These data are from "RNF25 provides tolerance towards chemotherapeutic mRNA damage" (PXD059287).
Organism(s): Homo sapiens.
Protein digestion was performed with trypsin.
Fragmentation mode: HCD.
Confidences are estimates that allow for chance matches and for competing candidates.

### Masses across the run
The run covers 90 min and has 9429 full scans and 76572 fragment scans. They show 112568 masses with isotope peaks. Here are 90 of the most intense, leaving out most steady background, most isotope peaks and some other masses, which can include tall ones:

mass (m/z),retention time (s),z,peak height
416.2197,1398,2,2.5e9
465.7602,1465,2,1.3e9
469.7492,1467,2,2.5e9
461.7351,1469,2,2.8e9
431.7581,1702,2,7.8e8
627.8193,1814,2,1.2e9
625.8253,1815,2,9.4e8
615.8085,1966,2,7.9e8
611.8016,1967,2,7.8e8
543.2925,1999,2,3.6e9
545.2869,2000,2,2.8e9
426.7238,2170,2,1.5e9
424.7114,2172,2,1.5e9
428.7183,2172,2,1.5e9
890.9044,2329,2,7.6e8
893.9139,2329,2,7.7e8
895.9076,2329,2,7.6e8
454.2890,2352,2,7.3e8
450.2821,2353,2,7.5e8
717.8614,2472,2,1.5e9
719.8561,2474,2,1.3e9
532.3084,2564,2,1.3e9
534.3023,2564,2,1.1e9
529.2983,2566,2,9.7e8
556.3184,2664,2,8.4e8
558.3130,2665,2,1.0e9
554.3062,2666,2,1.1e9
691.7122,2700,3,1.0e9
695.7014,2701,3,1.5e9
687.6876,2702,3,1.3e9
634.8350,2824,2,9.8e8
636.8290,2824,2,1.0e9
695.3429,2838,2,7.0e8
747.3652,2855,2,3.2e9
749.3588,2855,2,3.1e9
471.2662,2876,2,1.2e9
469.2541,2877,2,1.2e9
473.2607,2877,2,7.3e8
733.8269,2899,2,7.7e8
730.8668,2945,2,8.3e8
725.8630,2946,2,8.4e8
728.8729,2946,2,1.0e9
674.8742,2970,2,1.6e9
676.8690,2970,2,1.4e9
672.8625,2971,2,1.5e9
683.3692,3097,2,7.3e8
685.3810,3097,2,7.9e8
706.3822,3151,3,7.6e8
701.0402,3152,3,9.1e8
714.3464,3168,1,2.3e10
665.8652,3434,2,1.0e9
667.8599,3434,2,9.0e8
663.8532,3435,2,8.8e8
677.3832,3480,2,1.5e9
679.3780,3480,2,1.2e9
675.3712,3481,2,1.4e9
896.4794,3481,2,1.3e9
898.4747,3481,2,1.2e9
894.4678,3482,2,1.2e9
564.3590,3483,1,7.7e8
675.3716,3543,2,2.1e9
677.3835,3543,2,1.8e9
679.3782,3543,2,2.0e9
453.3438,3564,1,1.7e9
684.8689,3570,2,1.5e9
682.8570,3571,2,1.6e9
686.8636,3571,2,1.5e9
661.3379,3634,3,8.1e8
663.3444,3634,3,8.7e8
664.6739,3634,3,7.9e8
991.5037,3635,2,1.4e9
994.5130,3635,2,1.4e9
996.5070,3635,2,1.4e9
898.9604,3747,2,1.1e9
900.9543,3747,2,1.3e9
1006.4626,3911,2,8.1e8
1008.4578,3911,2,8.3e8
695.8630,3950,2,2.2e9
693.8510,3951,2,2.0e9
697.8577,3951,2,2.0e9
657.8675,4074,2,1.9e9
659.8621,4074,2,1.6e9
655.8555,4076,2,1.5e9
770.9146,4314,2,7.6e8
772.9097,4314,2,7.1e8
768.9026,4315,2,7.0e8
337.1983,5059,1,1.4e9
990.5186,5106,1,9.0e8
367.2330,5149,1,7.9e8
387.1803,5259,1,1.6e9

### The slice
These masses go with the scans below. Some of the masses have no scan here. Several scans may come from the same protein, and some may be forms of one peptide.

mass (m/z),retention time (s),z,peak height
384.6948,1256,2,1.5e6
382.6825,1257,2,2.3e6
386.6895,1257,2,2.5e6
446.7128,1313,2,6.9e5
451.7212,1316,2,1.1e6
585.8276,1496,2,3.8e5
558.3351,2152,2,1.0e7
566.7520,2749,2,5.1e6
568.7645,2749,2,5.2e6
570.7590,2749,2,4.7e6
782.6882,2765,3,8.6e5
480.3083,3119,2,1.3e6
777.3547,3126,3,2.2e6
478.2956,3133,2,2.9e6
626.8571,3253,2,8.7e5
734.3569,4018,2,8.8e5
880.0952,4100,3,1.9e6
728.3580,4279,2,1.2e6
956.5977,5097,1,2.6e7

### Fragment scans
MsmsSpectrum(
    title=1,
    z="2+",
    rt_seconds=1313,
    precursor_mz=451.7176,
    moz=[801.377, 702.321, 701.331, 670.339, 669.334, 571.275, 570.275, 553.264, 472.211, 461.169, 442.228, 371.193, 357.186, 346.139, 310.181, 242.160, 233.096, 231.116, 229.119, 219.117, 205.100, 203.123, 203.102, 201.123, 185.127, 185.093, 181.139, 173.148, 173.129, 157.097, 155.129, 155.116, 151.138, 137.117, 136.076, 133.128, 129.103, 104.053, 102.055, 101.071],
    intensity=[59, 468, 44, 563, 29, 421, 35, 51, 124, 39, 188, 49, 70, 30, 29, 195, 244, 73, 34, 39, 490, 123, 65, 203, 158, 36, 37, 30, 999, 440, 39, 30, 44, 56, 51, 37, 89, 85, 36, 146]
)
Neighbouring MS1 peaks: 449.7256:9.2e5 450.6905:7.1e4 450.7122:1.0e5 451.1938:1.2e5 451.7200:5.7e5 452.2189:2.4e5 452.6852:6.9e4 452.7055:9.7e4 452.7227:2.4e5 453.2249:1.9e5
Peptide call: TMVEAADR[Label:13C(6)15N(4)] (very high)
From: CAP-Gly domain-containing linker protein 1 (CLIP1, P30622)
Fragment assignments: 670.34 (y6) | 205.10 (a2) | 571.28 (y5) | 233.10 (b2) | 442.23 (y4) | 185.13 (y1) | 104.05 (Imm-M) | 801.38 (y7) | 553.26 (y5-H2O) | 371.19 (y3) | 102.06 (Imm-E)

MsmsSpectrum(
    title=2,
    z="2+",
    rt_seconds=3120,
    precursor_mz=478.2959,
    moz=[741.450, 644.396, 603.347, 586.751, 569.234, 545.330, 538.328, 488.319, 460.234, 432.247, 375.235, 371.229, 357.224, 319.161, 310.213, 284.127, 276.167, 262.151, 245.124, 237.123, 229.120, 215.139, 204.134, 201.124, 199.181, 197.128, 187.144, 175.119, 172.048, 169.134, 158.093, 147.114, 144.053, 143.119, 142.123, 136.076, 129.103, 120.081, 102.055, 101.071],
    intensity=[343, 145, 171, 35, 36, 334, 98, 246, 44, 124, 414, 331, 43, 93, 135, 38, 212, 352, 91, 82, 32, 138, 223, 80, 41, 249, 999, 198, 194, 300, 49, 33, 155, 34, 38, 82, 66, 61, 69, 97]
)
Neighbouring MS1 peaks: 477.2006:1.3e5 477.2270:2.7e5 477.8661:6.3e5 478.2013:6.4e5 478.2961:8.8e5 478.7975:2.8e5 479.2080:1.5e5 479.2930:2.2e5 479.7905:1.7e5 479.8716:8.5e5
Peptide call: TIPVILDGK (very high)
From: ATP-dependent RNA helicase DDX54 (DDX54, Q8TDD1)
Fragment assignments: 187.14 (a2) | 741.45 (y7) | 545.33 (y5) | 371.23 (y7++) | 197.13 (b2-H2O) | 204.13 (y2) | 644.40 (y6) | 215.14 (b2) | 310.21 (internal IPV) | 432.25 (y4) | 319.16 (y3) | 201.12 (internal LD-CO) | 129.10 (y1-H2O) | 147.11 (y1) | 229.12 (internal LD)

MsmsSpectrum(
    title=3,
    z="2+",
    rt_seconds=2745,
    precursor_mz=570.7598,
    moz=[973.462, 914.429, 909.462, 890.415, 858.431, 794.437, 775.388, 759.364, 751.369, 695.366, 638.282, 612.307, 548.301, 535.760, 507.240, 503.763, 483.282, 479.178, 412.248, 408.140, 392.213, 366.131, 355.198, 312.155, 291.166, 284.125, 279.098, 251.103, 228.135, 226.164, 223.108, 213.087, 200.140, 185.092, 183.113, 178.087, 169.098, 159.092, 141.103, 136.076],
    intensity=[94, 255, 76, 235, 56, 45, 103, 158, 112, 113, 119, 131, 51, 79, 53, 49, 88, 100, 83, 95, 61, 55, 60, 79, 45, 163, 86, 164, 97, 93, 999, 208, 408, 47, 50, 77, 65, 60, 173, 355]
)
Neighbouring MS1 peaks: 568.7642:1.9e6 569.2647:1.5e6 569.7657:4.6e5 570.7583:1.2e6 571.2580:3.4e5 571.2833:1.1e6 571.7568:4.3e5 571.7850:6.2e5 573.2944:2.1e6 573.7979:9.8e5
Peptide call: SYDYEAWAK[Label:13C(6)15N(2)] (very high)
From: RNA polymerase II-associated protein 3 (RPAP3, Q9H6T3)
Fragment assignments: 223.11 (a2) | 136.08 (Imm-Y) | 890.42 (y7) | 251.10 (b2) | 775.39 (y6) | 479.18 (internal DYEA) | 408.14 (internal DYE) | 226.16 (y2) | 483.28 (y4) | 279.10 (internal YD) | 412.25 (y3) | 159.09 (Imm-W) | 366.13 (b3)

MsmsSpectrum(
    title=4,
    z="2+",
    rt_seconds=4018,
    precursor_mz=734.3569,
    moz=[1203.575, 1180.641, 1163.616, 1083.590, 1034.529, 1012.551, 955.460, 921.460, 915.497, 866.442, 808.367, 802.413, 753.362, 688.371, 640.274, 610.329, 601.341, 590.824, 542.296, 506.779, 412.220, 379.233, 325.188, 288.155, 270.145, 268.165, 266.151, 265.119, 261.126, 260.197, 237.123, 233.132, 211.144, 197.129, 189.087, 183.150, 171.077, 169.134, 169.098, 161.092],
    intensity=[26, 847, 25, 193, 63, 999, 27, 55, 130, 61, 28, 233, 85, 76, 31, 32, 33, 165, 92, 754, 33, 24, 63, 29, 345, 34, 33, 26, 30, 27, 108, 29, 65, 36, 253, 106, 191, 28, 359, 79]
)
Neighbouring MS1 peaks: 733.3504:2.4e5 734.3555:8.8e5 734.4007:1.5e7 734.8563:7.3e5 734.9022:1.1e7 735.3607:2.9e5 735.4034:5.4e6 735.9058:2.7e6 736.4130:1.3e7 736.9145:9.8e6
Peptide call: no confident match

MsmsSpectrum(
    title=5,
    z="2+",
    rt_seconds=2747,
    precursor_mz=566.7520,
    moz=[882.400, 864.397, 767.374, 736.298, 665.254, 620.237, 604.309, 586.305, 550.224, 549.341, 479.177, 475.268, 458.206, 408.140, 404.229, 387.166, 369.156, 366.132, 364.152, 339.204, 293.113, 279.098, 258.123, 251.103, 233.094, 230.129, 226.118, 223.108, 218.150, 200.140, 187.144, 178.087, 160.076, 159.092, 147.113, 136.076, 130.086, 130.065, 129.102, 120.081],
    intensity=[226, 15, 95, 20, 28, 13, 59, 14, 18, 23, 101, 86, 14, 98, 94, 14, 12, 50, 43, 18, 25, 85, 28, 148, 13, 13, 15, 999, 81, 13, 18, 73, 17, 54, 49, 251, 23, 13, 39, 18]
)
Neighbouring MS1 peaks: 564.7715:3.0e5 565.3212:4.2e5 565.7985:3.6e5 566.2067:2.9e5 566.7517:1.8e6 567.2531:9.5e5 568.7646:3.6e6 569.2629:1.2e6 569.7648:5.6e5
Against scan 3, the neutral mass is about 8.02 Da lighter. The peaks in common include scan 3's b2 and b3. Shifted by that mass: scan 3's y2 to 218.15, y3 to 404.23, y4 to 475.27, y6 to 767.37, y7 to 882.40.
Peptide call: SYDYEAWAK (very high)
From: RNA polymerase II-associated protein 3 (RPAP3, Q9H6T3)
Fragment assignments: 223.11 (a2) | 136.08 (Imm-Y) | 882.40 (y7) | 251.10 (b2) | 479.18 (internal DYEA) | 408.14 (internal DYE) | 767.37 (y6) | 404.23 (y3) | 475.27 (y4) | 279.10 (internal YD) | 218.15 (y2) | 604.31 (y5) | 159.09 (Imm-W) | 366.13 (b3) | 147.11 (y1) | 364.15 (internal YEA) | 129.10 (y1-H2O) | 258.12 (internal AW) | 293.11 (internal YE) | 130.09 (y1-NH3) | 864.40 (y7-H2O) | 458.21 (internal EAWA) | 387.17 (internal EAW) | 586.31 (y5-H2O) | 200.14 (y2-H2O) | 233.09 (b2-H2O) | 230.13 (internal AW-CO) | 369.16 (internal EAW-H2O)

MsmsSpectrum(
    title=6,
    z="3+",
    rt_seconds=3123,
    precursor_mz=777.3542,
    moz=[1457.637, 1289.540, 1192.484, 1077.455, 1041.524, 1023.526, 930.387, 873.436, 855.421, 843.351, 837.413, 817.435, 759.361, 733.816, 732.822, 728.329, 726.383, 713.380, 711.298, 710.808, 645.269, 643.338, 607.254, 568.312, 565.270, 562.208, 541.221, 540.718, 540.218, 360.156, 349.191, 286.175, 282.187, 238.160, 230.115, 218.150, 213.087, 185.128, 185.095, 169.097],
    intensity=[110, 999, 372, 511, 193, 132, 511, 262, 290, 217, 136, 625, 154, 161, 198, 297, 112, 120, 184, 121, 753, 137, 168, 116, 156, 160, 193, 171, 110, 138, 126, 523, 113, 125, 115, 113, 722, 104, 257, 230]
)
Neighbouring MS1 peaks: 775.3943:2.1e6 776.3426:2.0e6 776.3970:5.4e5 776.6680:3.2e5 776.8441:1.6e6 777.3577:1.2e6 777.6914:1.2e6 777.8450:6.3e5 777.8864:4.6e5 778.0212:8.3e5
Peptide call: ETK[GG]LSAEPAPDFSDYSEMAK (very high)
From: Reticulon-4 (RTN4, Q9NQC3)
Fragment assignments: 1289.54 (y11) | 645.27 (y11++) | 213.09 (b2-H2O) | 930.39 (y8) | 1077.46 (y9) | 1192.48 (y10) | 728.33 (y6) | 855.42 (b7-H2O) | 873.44 (b7) | 169.10 (internal PA) | 843.35 (y7) | 1041.52 (b9) | 711.30 (y6-NH3) | 565.27 (y5) | 360.16 (internal PDF) | 1023.53 (b9-H2O) | 349.19 (y3) | 568.31 (b4-H2O) | 218.15 (y2) | 726.38 (b6-H2O) | 1457.64 (y13)

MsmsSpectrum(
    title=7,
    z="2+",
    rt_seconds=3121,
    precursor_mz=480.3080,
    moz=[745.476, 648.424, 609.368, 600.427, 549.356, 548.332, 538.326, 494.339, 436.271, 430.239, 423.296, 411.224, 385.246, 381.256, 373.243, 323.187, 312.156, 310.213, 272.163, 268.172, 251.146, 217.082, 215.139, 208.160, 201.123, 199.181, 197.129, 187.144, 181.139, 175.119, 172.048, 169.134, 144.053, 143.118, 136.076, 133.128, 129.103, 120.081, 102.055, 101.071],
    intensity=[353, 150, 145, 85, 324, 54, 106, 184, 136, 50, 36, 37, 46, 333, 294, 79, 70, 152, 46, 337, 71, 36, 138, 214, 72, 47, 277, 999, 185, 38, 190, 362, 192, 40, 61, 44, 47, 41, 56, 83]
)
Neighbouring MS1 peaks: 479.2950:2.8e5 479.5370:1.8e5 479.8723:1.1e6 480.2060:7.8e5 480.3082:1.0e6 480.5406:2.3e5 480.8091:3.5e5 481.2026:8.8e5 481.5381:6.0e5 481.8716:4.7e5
Relative to scan 2, the neutral mass is about 4.02 Da heavier. Recurring here: that scan's b2. Moved by the same mass: scan 2's y2 to 208.16, y3 to 323.19, y4 to 436.27, y5 to 549.36, y6 to 648.42.
Peptide call: TIPVILDGK[Label:2H(4)] (very high)
From: ATP-dependent RNA helicase DDX54 (DDX54, Q8TDD1)
Fragment assignments: 187.14 (a2) | 745.48 (y7) | 549.36 (y5) | 373.24 (y7++) | 197.13 (b2-H2O) | 208.16 (y2) | 310.21 (internal IPV) | 648.42 (y6) | 215.14 (b2) | 436.27 (y4) | 538.33 (internal PVILD) | 323.19 (y3) | 133.13 (y1-H2O) | 423.30 (internal IPVI)

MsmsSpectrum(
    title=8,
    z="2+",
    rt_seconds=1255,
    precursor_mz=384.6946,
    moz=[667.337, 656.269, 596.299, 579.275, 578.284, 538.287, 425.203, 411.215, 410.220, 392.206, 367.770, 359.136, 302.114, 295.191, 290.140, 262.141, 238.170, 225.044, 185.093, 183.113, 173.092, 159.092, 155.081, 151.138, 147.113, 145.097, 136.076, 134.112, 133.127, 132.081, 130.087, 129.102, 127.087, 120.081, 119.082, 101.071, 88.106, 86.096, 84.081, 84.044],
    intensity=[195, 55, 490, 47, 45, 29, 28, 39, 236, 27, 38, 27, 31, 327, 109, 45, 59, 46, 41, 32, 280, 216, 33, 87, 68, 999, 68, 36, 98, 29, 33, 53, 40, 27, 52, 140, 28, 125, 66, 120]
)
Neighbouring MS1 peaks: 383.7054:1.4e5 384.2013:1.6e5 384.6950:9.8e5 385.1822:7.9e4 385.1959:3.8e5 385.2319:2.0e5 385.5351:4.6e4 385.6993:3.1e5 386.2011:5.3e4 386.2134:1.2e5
Peptide call: TAWDGSK[Label:2H(4)] (very high)
From: Adenylyl cyclase-associated protein 2 (CAP2, P40123)
Fragment assignments: 145.10 (a2) | 596.30 (y5) | 295.19 (y3) | 173.09 (b2) | 410.22 (y4) | 159.09 (Imm-W) | 667.34 (y6) | 290.14 (y5-NH3++) | 133.13 (y1-H2O) | 151.14 (y1) | 238.17 (y2) | 579.28 (y5-NH3) | 578.28 (y5-H2O) | 134.11 (y1-NH3) | 155.08 (b2-H2O) | 302.11 (internal WD) | 392.21 (y4-H2O) | 359.14 (internal WDG)

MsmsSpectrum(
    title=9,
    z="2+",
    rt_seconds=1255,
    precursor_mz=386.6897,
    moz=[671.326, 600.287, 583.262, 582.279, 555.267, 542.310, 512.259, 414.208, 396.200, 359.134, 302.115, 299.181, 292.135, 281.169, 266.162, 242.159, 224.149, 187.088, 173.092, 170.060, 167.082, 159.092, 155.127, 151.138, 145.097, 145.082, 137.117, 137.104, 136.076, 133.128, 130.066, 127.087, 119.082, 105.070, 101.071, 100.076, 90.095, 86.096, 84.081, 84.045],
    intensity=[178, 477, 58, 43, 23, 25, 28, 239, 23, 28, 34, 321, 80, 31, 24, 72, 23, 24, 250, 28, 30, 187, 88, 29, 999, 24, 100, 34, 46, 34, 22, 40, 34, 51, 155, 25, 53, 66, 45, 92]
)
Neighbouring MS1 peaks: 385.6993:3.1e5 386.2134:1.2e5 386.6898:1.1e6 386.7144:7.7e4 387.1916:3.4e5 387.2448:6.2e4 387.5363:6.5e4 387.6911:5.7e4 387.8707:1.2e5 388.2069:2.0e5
Compared with scan 8, this peptide measures about 3.99 Da heavier. Shared peaks include that scan's b2. Shifted by that mass: that scan's y1 to 155.13, y2 to 242.16, y3 to 299.18, y4 to 414.21, y5 to 600.29.
Peptide call: TAWDGSK[Label:13C(6)15N(2)] (very high)
From: Adenylyl cyclase-associated protein 2 (CAP2, P40123)
Fragment assignments: 145.10 (a2) | 600.29 (y5) | 299.18 (y3) | 173.09 (b2) | 414.21 (y4) | 159.09 (Imm-W) | 671.33 (y6) | 137.12 (y1-H2O) | 155.13 (y1) | 292.14 (y5-NH3++) | 242.16 (y2) | 583.26 (y5-NH3) | 582.28 (y5-H2O) | 302.12 (internal WD) | 281.17 (y3-H2O) | 359.13 (internal WDG) | 396.20 (y4-H2O) | 224.15 (y2-H2O)

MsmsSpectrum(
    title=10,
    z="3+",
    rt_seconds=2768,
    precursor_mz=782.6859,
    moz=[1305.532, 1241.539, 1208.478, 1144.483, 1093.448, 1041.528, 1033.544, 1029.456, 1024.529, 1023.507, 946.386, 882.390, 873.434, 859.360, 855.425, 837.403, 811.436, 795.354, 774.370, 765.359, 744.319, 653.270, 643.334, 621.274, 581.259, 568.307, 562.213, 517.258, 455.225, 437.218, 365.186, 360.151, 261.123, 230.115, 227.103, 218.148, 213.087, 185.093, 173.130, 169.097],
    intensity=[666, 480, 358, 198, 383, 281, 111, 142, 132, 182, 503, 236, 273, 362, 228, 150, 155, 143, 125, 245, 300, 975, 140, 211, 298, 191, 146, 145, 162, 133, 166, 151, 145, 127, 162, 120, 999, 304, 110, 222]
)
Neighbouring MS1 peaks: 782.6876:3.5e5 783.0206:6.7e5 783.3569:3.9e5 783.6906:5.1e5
Relative to scan 6, the neutral mass is about 16.00 Da heavier. The peaks in common include that scan's b7, b9 and y2. Moved by the same mass: scan 6's y3 to 365.19, y5 to 581.26, y6 to 744.32, y7 to 859.36, y8 to 946.39.
Peptide call: ETK[GG]LSAEPAPDFSDYSEM[Oxidation]AK (very high)
From: Reticulon-4 (RTN4, Q9NQC3)
Fragment assignments: 213.09 (b2-H2O) | 653.27 (y11++) | 1305.53 (y11) | 946.39 (y8) | 1241.54 (y11-CH4SO) | 1093.45 (y9) | 859.36 (y7) | 1208.48 (y10) | 744.32 (y6) | 581.26 (y5) | 1041.53 (b9) | 873.43 (b7) | 882.39 (y8-CH4SO) | 855.43 (b7-H2O) | 169.10 (internal PA) | 621.27 (y11-CH4SO++) | 1144.48 (y10-CH4SO) | 568.31 (b4-H2O) | 1023.51 (b9-H2O) | 365.19 (y3) | 227.10 (internal EP) | 455.23 (b3-H2O) | 562.21 (internal PDFSD) | 795.35 (y7-CH4SO) | 1029.46 (y9-CH4SO) | 437.22 (b7++) | 218.15 (y2)

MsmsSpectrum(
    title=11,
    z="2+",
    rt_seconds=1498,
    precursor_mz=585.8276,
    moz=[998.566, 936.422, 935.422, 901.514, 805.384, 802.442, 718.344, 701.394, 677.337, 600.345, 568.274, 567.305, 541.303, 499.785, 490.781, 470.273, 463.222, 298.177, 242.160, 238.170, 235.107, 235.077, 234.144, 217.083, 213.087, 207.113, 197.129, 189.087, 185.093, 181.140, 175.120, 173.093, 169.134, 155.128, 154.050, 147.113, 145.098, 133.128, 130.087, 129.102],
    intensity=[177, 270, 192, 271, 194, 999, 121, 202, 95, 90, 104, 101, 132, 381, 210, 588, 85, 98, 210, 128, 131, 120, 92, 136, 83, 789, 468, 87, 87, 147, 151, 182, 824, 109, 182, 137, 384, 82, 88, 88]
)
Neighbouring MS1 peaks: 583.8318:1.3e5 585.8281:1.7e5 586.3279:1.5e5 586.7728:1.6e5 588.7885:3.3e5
Peptide call: TAPVTTTSAVSK[Label:13C(6)15N(2)] (very high)
From: Protein piccolo (PCLO, Q9Y6V0)
Fragment assignments: 802.44 (y8) | 145.10 (a2) | 499.79 (y10++) | 901.51 (y9) | 490.78 (y10-H2O++) | 242.16 (y2) | 701.39 (y7) | 173.09 (b2) | 998.57 (y10) | 155.13 (y1) | 298.18 (internal PVT) | 600.35 (y6)

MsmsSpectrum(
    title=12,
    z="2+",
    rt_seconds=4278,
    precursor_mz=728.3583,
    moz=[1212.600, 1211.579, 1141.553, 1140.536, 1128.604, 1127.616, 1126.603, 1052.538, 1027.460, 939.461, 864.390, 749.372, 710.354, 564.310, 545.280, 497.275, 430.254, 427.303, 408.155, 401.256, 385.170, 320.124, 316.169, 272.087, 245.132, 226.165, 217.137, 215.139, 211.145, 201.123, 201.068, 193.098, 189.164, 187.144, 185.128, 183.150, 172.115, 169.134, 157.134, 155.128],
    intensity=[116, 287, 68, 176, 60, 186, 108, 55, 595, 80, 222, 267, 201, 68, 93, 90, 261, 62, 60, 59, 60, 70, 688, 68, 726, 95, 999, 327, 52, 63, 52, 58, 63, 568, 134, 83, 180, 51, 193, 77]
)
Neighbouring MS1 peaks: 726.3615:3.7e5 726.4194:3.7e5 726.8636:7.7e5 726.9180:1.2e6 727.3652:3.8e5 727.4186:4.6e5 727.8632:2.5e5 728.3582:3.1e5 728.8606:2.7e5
Peptide call: MLAIYDGFDGFAK[Label:13C(6)15N(2)] (very high)
From: ATP-dependent 6-phosphofructokinase, platelet type (PFKP, Q01813)
Fragment assignments: 217.14 (a2) | 245.13 (b2) | 316.17 (b3) | 1027.46 (y9) | 1211.58 (y11) | 749.37 (y7) | 430.25 (y4) | 864.39 (y8) | 157.13 (internal LA-CO) | 1140.54 (y10) | 185.13 (internal LA) | 226.17 (y2) | 545.28 (y5) | 155.13 (y1) | 320.12 (internal DGF)

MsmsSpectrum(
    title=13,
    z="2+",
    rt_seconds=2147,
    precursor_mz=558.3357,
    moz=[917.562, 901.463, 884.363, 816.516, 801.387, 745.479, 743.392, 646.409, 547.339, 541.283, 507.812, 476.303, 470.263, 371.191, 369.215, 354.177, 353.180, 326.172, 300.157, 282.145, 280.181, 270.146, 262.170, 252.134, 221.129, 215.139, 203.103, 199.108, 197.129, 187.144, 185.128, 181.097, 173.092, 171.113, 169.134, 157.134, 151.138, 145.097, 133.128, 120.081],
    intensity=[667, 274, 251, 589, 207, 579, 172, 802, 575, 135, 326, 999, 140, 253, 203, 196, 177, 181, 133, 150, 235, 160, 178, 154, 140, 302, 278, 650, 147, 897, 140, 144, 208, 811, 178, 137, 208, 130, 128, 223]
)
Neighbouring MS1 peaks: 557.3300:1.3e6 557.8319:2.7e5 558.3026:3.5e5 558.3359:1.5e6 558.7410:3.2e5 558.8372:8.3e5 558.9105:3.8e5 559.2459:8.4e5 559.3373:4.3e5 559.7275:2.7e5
Peptide call: TPTAVVAPVEK[Label:2H(4)] (very high)
From: CAP-Gly domain-containing linker protein 1 (CLIP1, P30622)
Fragment assignments: 476.30 (y4) | 171.11 (a2) | 646.41 (y6) | 917.56 (y9) | 199.11 (b2) | 816.52 (y8) | 745.48 (y7) | 547.34 (y5) | 507.81 (y10++) | 371.19 (b4) | 280.18 (y2) | 173.09 (internal TA) | 151.14 (y1) | 369.22 (internal PTAV) | 326.17 (internal PVE) | 169.13 (internal PV-CO) | 262.17 (y2-H2O) | 353.18 (b4-H2O) | 270.15 (internal PTA) | 252.13 (internal PTA-H2O) | 282.15 (b3-H2O) | 197.13 (internal PV) | 181.10 (b2-H2O) | 470.26 (b5) | 300.16 (b3) | 145.10 (internal TA-CO) | 133.13 (y1-H2O)

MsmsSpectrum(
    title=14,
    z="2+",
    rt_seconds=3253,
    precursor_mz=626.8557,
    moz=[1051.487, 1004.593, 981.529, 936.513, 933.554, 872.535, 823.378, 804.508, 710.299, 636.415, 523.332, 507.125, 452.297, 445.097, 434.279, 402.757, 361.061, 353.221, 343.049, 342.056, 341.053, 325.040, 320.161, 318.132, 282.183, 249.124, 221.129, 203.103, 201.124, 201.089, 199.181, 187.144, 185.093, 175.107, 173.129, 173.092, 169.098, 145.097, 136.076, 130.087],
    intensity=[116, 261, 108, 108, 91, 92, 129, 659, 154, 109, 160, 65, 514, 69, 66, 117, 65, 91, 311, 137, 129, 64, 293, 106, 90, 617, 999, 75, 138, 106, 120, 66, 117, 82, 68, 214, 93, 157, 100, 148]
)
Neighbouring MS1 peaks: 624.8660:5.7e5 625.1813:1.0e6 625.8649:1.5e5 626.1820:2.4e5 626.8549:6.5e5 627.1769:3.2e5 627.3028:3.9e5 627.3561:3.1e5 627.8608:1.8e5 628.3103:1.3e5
Peptide call: TFAEPALAPSLK[Label:13C(6)15N(2)] (very high)
From: E3 ubiquitin-protein ligase TRIM62 (TRIM62, Q9BVG3)
Fragment assignments: 221.13 (a2) | 804.51 (y8) | 249.12 (b2) | 452.30 (y4) | 320.16 (b3) | 1004.59 (y10) | 173.09 (internal AE-CO) | 523.33 (y5) | 201.12 (internal SL) | 402.76 (y8++) | 185.09 (internal PS) | 636.42 (y6) | 201.09 (internal AE) | 169.10 (internal PA) | 353.22 (internal PALA) | 933.55 (y9) | 282.18 (internal PAL) | 173.13 (internal SL-CO)

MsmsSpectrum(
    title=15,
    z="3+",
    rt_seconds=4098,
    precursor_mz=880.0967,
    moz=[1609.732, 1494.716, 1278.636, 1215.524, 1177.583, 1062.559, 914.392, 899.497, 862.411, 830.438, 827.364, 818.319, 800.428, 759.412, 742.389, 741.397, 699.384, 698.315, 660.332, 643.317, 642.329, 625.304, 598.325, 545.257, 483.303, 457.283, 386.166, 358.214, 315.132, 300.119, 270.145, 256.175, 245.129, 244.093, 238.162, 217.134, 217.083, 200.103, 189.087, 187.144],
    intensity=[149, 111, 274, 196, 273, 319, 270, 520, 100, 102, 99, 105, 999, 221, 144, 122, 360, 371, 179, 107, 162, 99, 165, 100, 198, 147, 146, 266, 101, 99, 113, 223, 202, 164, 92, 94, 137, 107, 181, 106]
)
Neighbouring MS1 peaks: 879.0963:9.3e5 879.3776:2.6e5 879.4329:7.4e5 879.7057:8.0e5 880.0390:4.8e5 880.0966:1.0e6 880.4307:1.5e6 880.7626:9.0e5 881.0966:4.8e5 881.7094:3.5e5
Peptide call: TSNPFLVAAQDSETDYVTTDNLTK[Label:13C(6)15N(2)] (very high)
From: Reticulon-4 (RTN4, Q9NQC3)
Fragment assignments: 800.43 (y7) | 899.50 (y8) | 699.38 (y6) | 1062.56 (y9) | 1278.64 (y11) | 1177.58 (y10) | 358.21 (internal PFL) | 256.18 (y2) | 759.41 (b7) | 245.13 (internal PF) | 483.30 (y4) | 189.09 (b2) | 660.33 (b6) | 598.33 (y5) | 244.09 (internal QD) | 642.33 (b6-H2O) | 1609.73 (y14) | 457.28 (internal PFLV) | 386.17 (internal AAQD) | 742.39 (b7-NH3) | 217.08 (internal SE) | 741.40 (b7-H2O) | 1494.72 (y13) | 643.32 (b6-NH3) | 200.10 (internal AQ) | 830.44 (b8) | 315.13 (internal AQD) | 217.13 (internal PF-CO) | 238.16 (y2-H2O)

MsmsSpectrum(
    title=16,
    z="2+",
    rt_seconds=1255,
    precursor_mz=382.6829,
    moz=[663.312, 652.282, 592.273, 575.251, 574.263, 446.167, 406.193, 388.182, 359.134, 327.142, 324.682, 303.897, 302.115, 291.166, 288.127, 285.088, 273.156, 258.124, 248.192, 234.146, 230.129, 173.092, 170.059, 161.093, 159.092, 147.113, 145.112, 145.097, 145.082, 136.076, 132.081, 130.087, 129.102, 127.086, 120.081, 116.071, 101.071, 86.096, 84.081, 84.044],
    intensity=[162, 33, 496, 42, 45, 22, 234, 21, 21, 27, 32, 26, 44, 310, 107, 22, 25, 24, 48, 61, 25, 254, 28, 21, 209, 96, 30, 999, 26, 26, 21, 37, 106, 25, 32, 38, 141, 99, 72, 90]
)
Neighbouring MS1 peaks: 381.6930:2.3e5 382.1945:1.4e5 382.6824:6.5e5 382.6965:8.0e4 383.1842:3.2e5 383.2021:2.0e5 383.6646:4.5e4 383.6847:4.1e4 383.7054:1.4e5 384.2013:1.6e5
Compared with scan 8, this peptide measures about 4.02 Da lighter. Recurring here: that scan's b2. Moved by the same mass: that scan's y1 to 147.11, y2 to 234.15, y3 to 291.17, y4 to 406.19, y5 to 592.27.
Peptide call: TAWDGSK (very high)
From: Adenylyl cyclase-associated protein 2 (CAP2, P40123)
Fragment assignments: 145.10 (a2) | 592.27 (y5) | 291.17 (y3) | 173.09 (b2) | 406.19 (y4) | 159.09 (Imm-W) | 663.31 (y6) | 288.13 (y5-NH3++) | 129.10 (y1-H2O) | 147.11 (y1) | 84.08 (Imm-K-NH3) | 234.15 (y2) | 574.26 (y5-H2O) | 302.12 (internal WD) | 575.25 (y5-NH3) | 130.09 (y1-NH3) | 230.13 (internal AW-CO) | 273.16 (y3-H2O) | 258.12 (internal AW) | 446.17 (internal WDGS) | 359.13 (internal WDG) | 388.18 (y4-H2O)

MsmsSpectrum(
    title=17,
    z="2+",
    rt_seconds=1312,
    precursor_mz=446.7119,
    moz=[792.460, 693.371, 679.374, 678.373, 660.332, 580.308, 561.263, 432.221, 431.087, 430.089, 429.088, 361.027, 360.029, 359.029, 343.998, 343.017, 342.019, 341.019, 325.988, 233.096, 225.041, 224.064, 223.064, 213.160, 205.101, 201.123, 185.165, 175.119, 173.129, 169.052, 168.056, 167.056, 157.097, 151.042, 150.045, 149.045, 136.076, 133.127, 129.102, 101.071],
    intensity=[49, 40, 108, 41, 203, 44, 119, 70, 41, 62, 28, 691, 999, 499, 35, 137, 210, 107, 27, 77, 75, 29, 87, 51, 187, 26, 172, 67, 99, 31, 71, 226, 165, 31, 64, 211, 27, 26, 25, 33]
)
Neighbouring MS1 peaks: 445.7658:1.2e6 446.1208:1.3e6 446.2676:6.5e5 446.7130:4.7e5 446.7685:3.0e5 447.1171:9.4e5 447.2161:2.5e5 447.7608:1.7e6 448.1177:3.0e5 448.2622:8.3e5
Against scan 1, this peptide measures about 10.01 Da lighter. Recurring here: that scan's b2. Shifted by that mass: scan 1's y1 to 175.12, y4 to 432.22, y5 to 561.26, y6 to 660.33.
Peptide call: TMVEAADR (high)
From: CAP-Gly domain-containing linker protein 1 (CLIP1, P30622)
Fragment assignments: 660.33 (y6) | 205.10 (a2) | 561.26 (y5) | 233.10 (b2) | 432.22 (y4) | 175.12 (y1)

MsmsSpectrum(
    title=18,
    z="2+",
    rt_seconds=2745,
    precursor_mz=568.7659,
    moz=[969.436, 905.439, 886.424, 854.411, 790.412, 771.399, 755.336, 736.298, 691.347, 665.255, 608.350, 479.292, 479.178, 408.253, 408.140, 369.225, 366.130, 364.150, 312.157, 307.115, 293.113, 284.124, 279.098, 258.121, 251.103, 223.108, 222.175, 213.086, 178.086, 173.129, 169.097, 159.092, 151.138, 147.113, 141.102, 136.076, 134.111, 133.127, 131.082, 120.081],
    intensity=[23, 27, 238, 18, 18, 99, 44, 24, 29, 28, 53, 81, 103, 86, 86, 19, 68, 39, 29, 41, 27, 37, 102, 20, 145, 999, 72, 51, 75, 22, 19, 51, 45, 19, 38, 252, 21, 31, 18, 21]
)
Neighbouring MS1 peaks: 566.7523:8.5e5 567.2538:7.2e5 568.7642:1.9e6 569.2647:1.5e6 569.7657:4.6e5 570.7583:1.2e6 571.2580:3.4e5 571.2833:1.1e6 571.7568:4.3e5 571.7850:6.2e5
Relative to scan 5, this peptide measures about 4.03 Da heavier. Recurring here: scan 5's b2 and b3. Moved by the same mass: scan 5's y1 to 151.14, y2 to 222.18, y3 to 408.25, y4 to 479.29, y6 to 771.40.
Peptide call: SYDYEAWAK[Label:2H(4)] (very high)
From: RNA polymerase II-associated protein 3 (RPAP3, Q9H6T3)
Fragment assignments: 223.11 (a2) | 136.08 (Imm-Y) | 886.42 (y7) | 251.10 (b2) | 479.18 (internal DYEA) | 279.10 (internal YD) | 771.40 (y6) | 408.14 (internal DYE) | 408.25 (y3) | 479.29 (y4) | 222.18 (y2) | 366.13 (b3) | 159.09 (Imm-W) | 151.14 (y1) | 364.15 (internal YEA) | 133.13 (y1-H2O) | 293.11 (internal YE) | 134.11 (y1-NH3)

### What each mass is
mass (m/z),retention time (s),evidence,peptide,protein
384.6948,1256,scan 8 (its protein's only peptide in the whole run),TAWDGSK[Label:2H(4)],CAP2 (rests on one peptide)
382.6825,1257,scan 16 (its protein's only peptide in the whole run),TAWDGSK,CAP2 (rests on one peptide)
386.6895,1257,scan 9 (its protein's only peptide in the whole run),TAWDGSK[Label:13C(6)15N(2)],CAP2 (rests on one peptide)
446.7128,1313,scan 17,TMVEAADR,CLIP1
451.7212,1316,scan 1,TMVEAADR[Label:13C(6)15N(4)],CLIP1
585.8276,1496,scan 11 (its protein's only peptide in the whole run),TAPVTTTSAVSK[Label:13C(6)15N(2)],PCLO (rests on one peptide)
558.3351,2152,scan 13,TPTAVVAPVEK[Label:2H(4)],CLIP1
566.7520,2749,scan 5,SYDYEAWAK,RPAP3
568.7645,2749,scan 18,SYDYEAWAK[Label:2H(4)],RPAP3
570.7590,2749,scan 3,SYDYEAWAK[Label:13C(6)15N(2)],RPAP3
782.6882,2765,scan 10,ETK[GG]LSAEPAPDFSDYSEM[Oxidation]AK,RTN4
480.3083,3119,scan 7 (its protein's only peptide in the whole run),TIPVILDGK[Label:2H(4)],DDX54 (rests on one peptide)
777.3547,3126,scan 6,ETK[GG]LSAEPAPDFSDYSEMAK,RTN4
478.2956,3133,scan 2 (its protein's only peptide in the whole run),TIPVILDGK,DDX54 (rests on one peptide)
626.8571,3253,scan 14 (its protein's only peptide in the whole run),TFAEPALAPSLK[Label:13C(6)15N(2)],TRIM62 (rests on one peptide)
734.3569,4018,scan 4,not assigned,-
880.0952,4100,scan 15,TSNPFLVAAQDSETDYVTTDNLTK[Label:13C(6)15N(2)],RTN4
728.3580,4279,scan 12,MLAIYDGFDGFAK[Label:13C(6)15N(2)],PFKP
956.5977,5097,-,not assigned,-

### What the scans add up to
- Scans 1, 13 and 17: 2 peptides of CAP-Gly domain-containing linker protein 1 (CLIP1, P30622). These scans cover residues 25-35 and 415-422 of its 1438 residues.
- Scans 6, 10 and 15: 2 peptides of Reticulon-4 (RTN4, Q9NQC3). These scans cover residues 514-537 and 704-723 of its 1192 residues.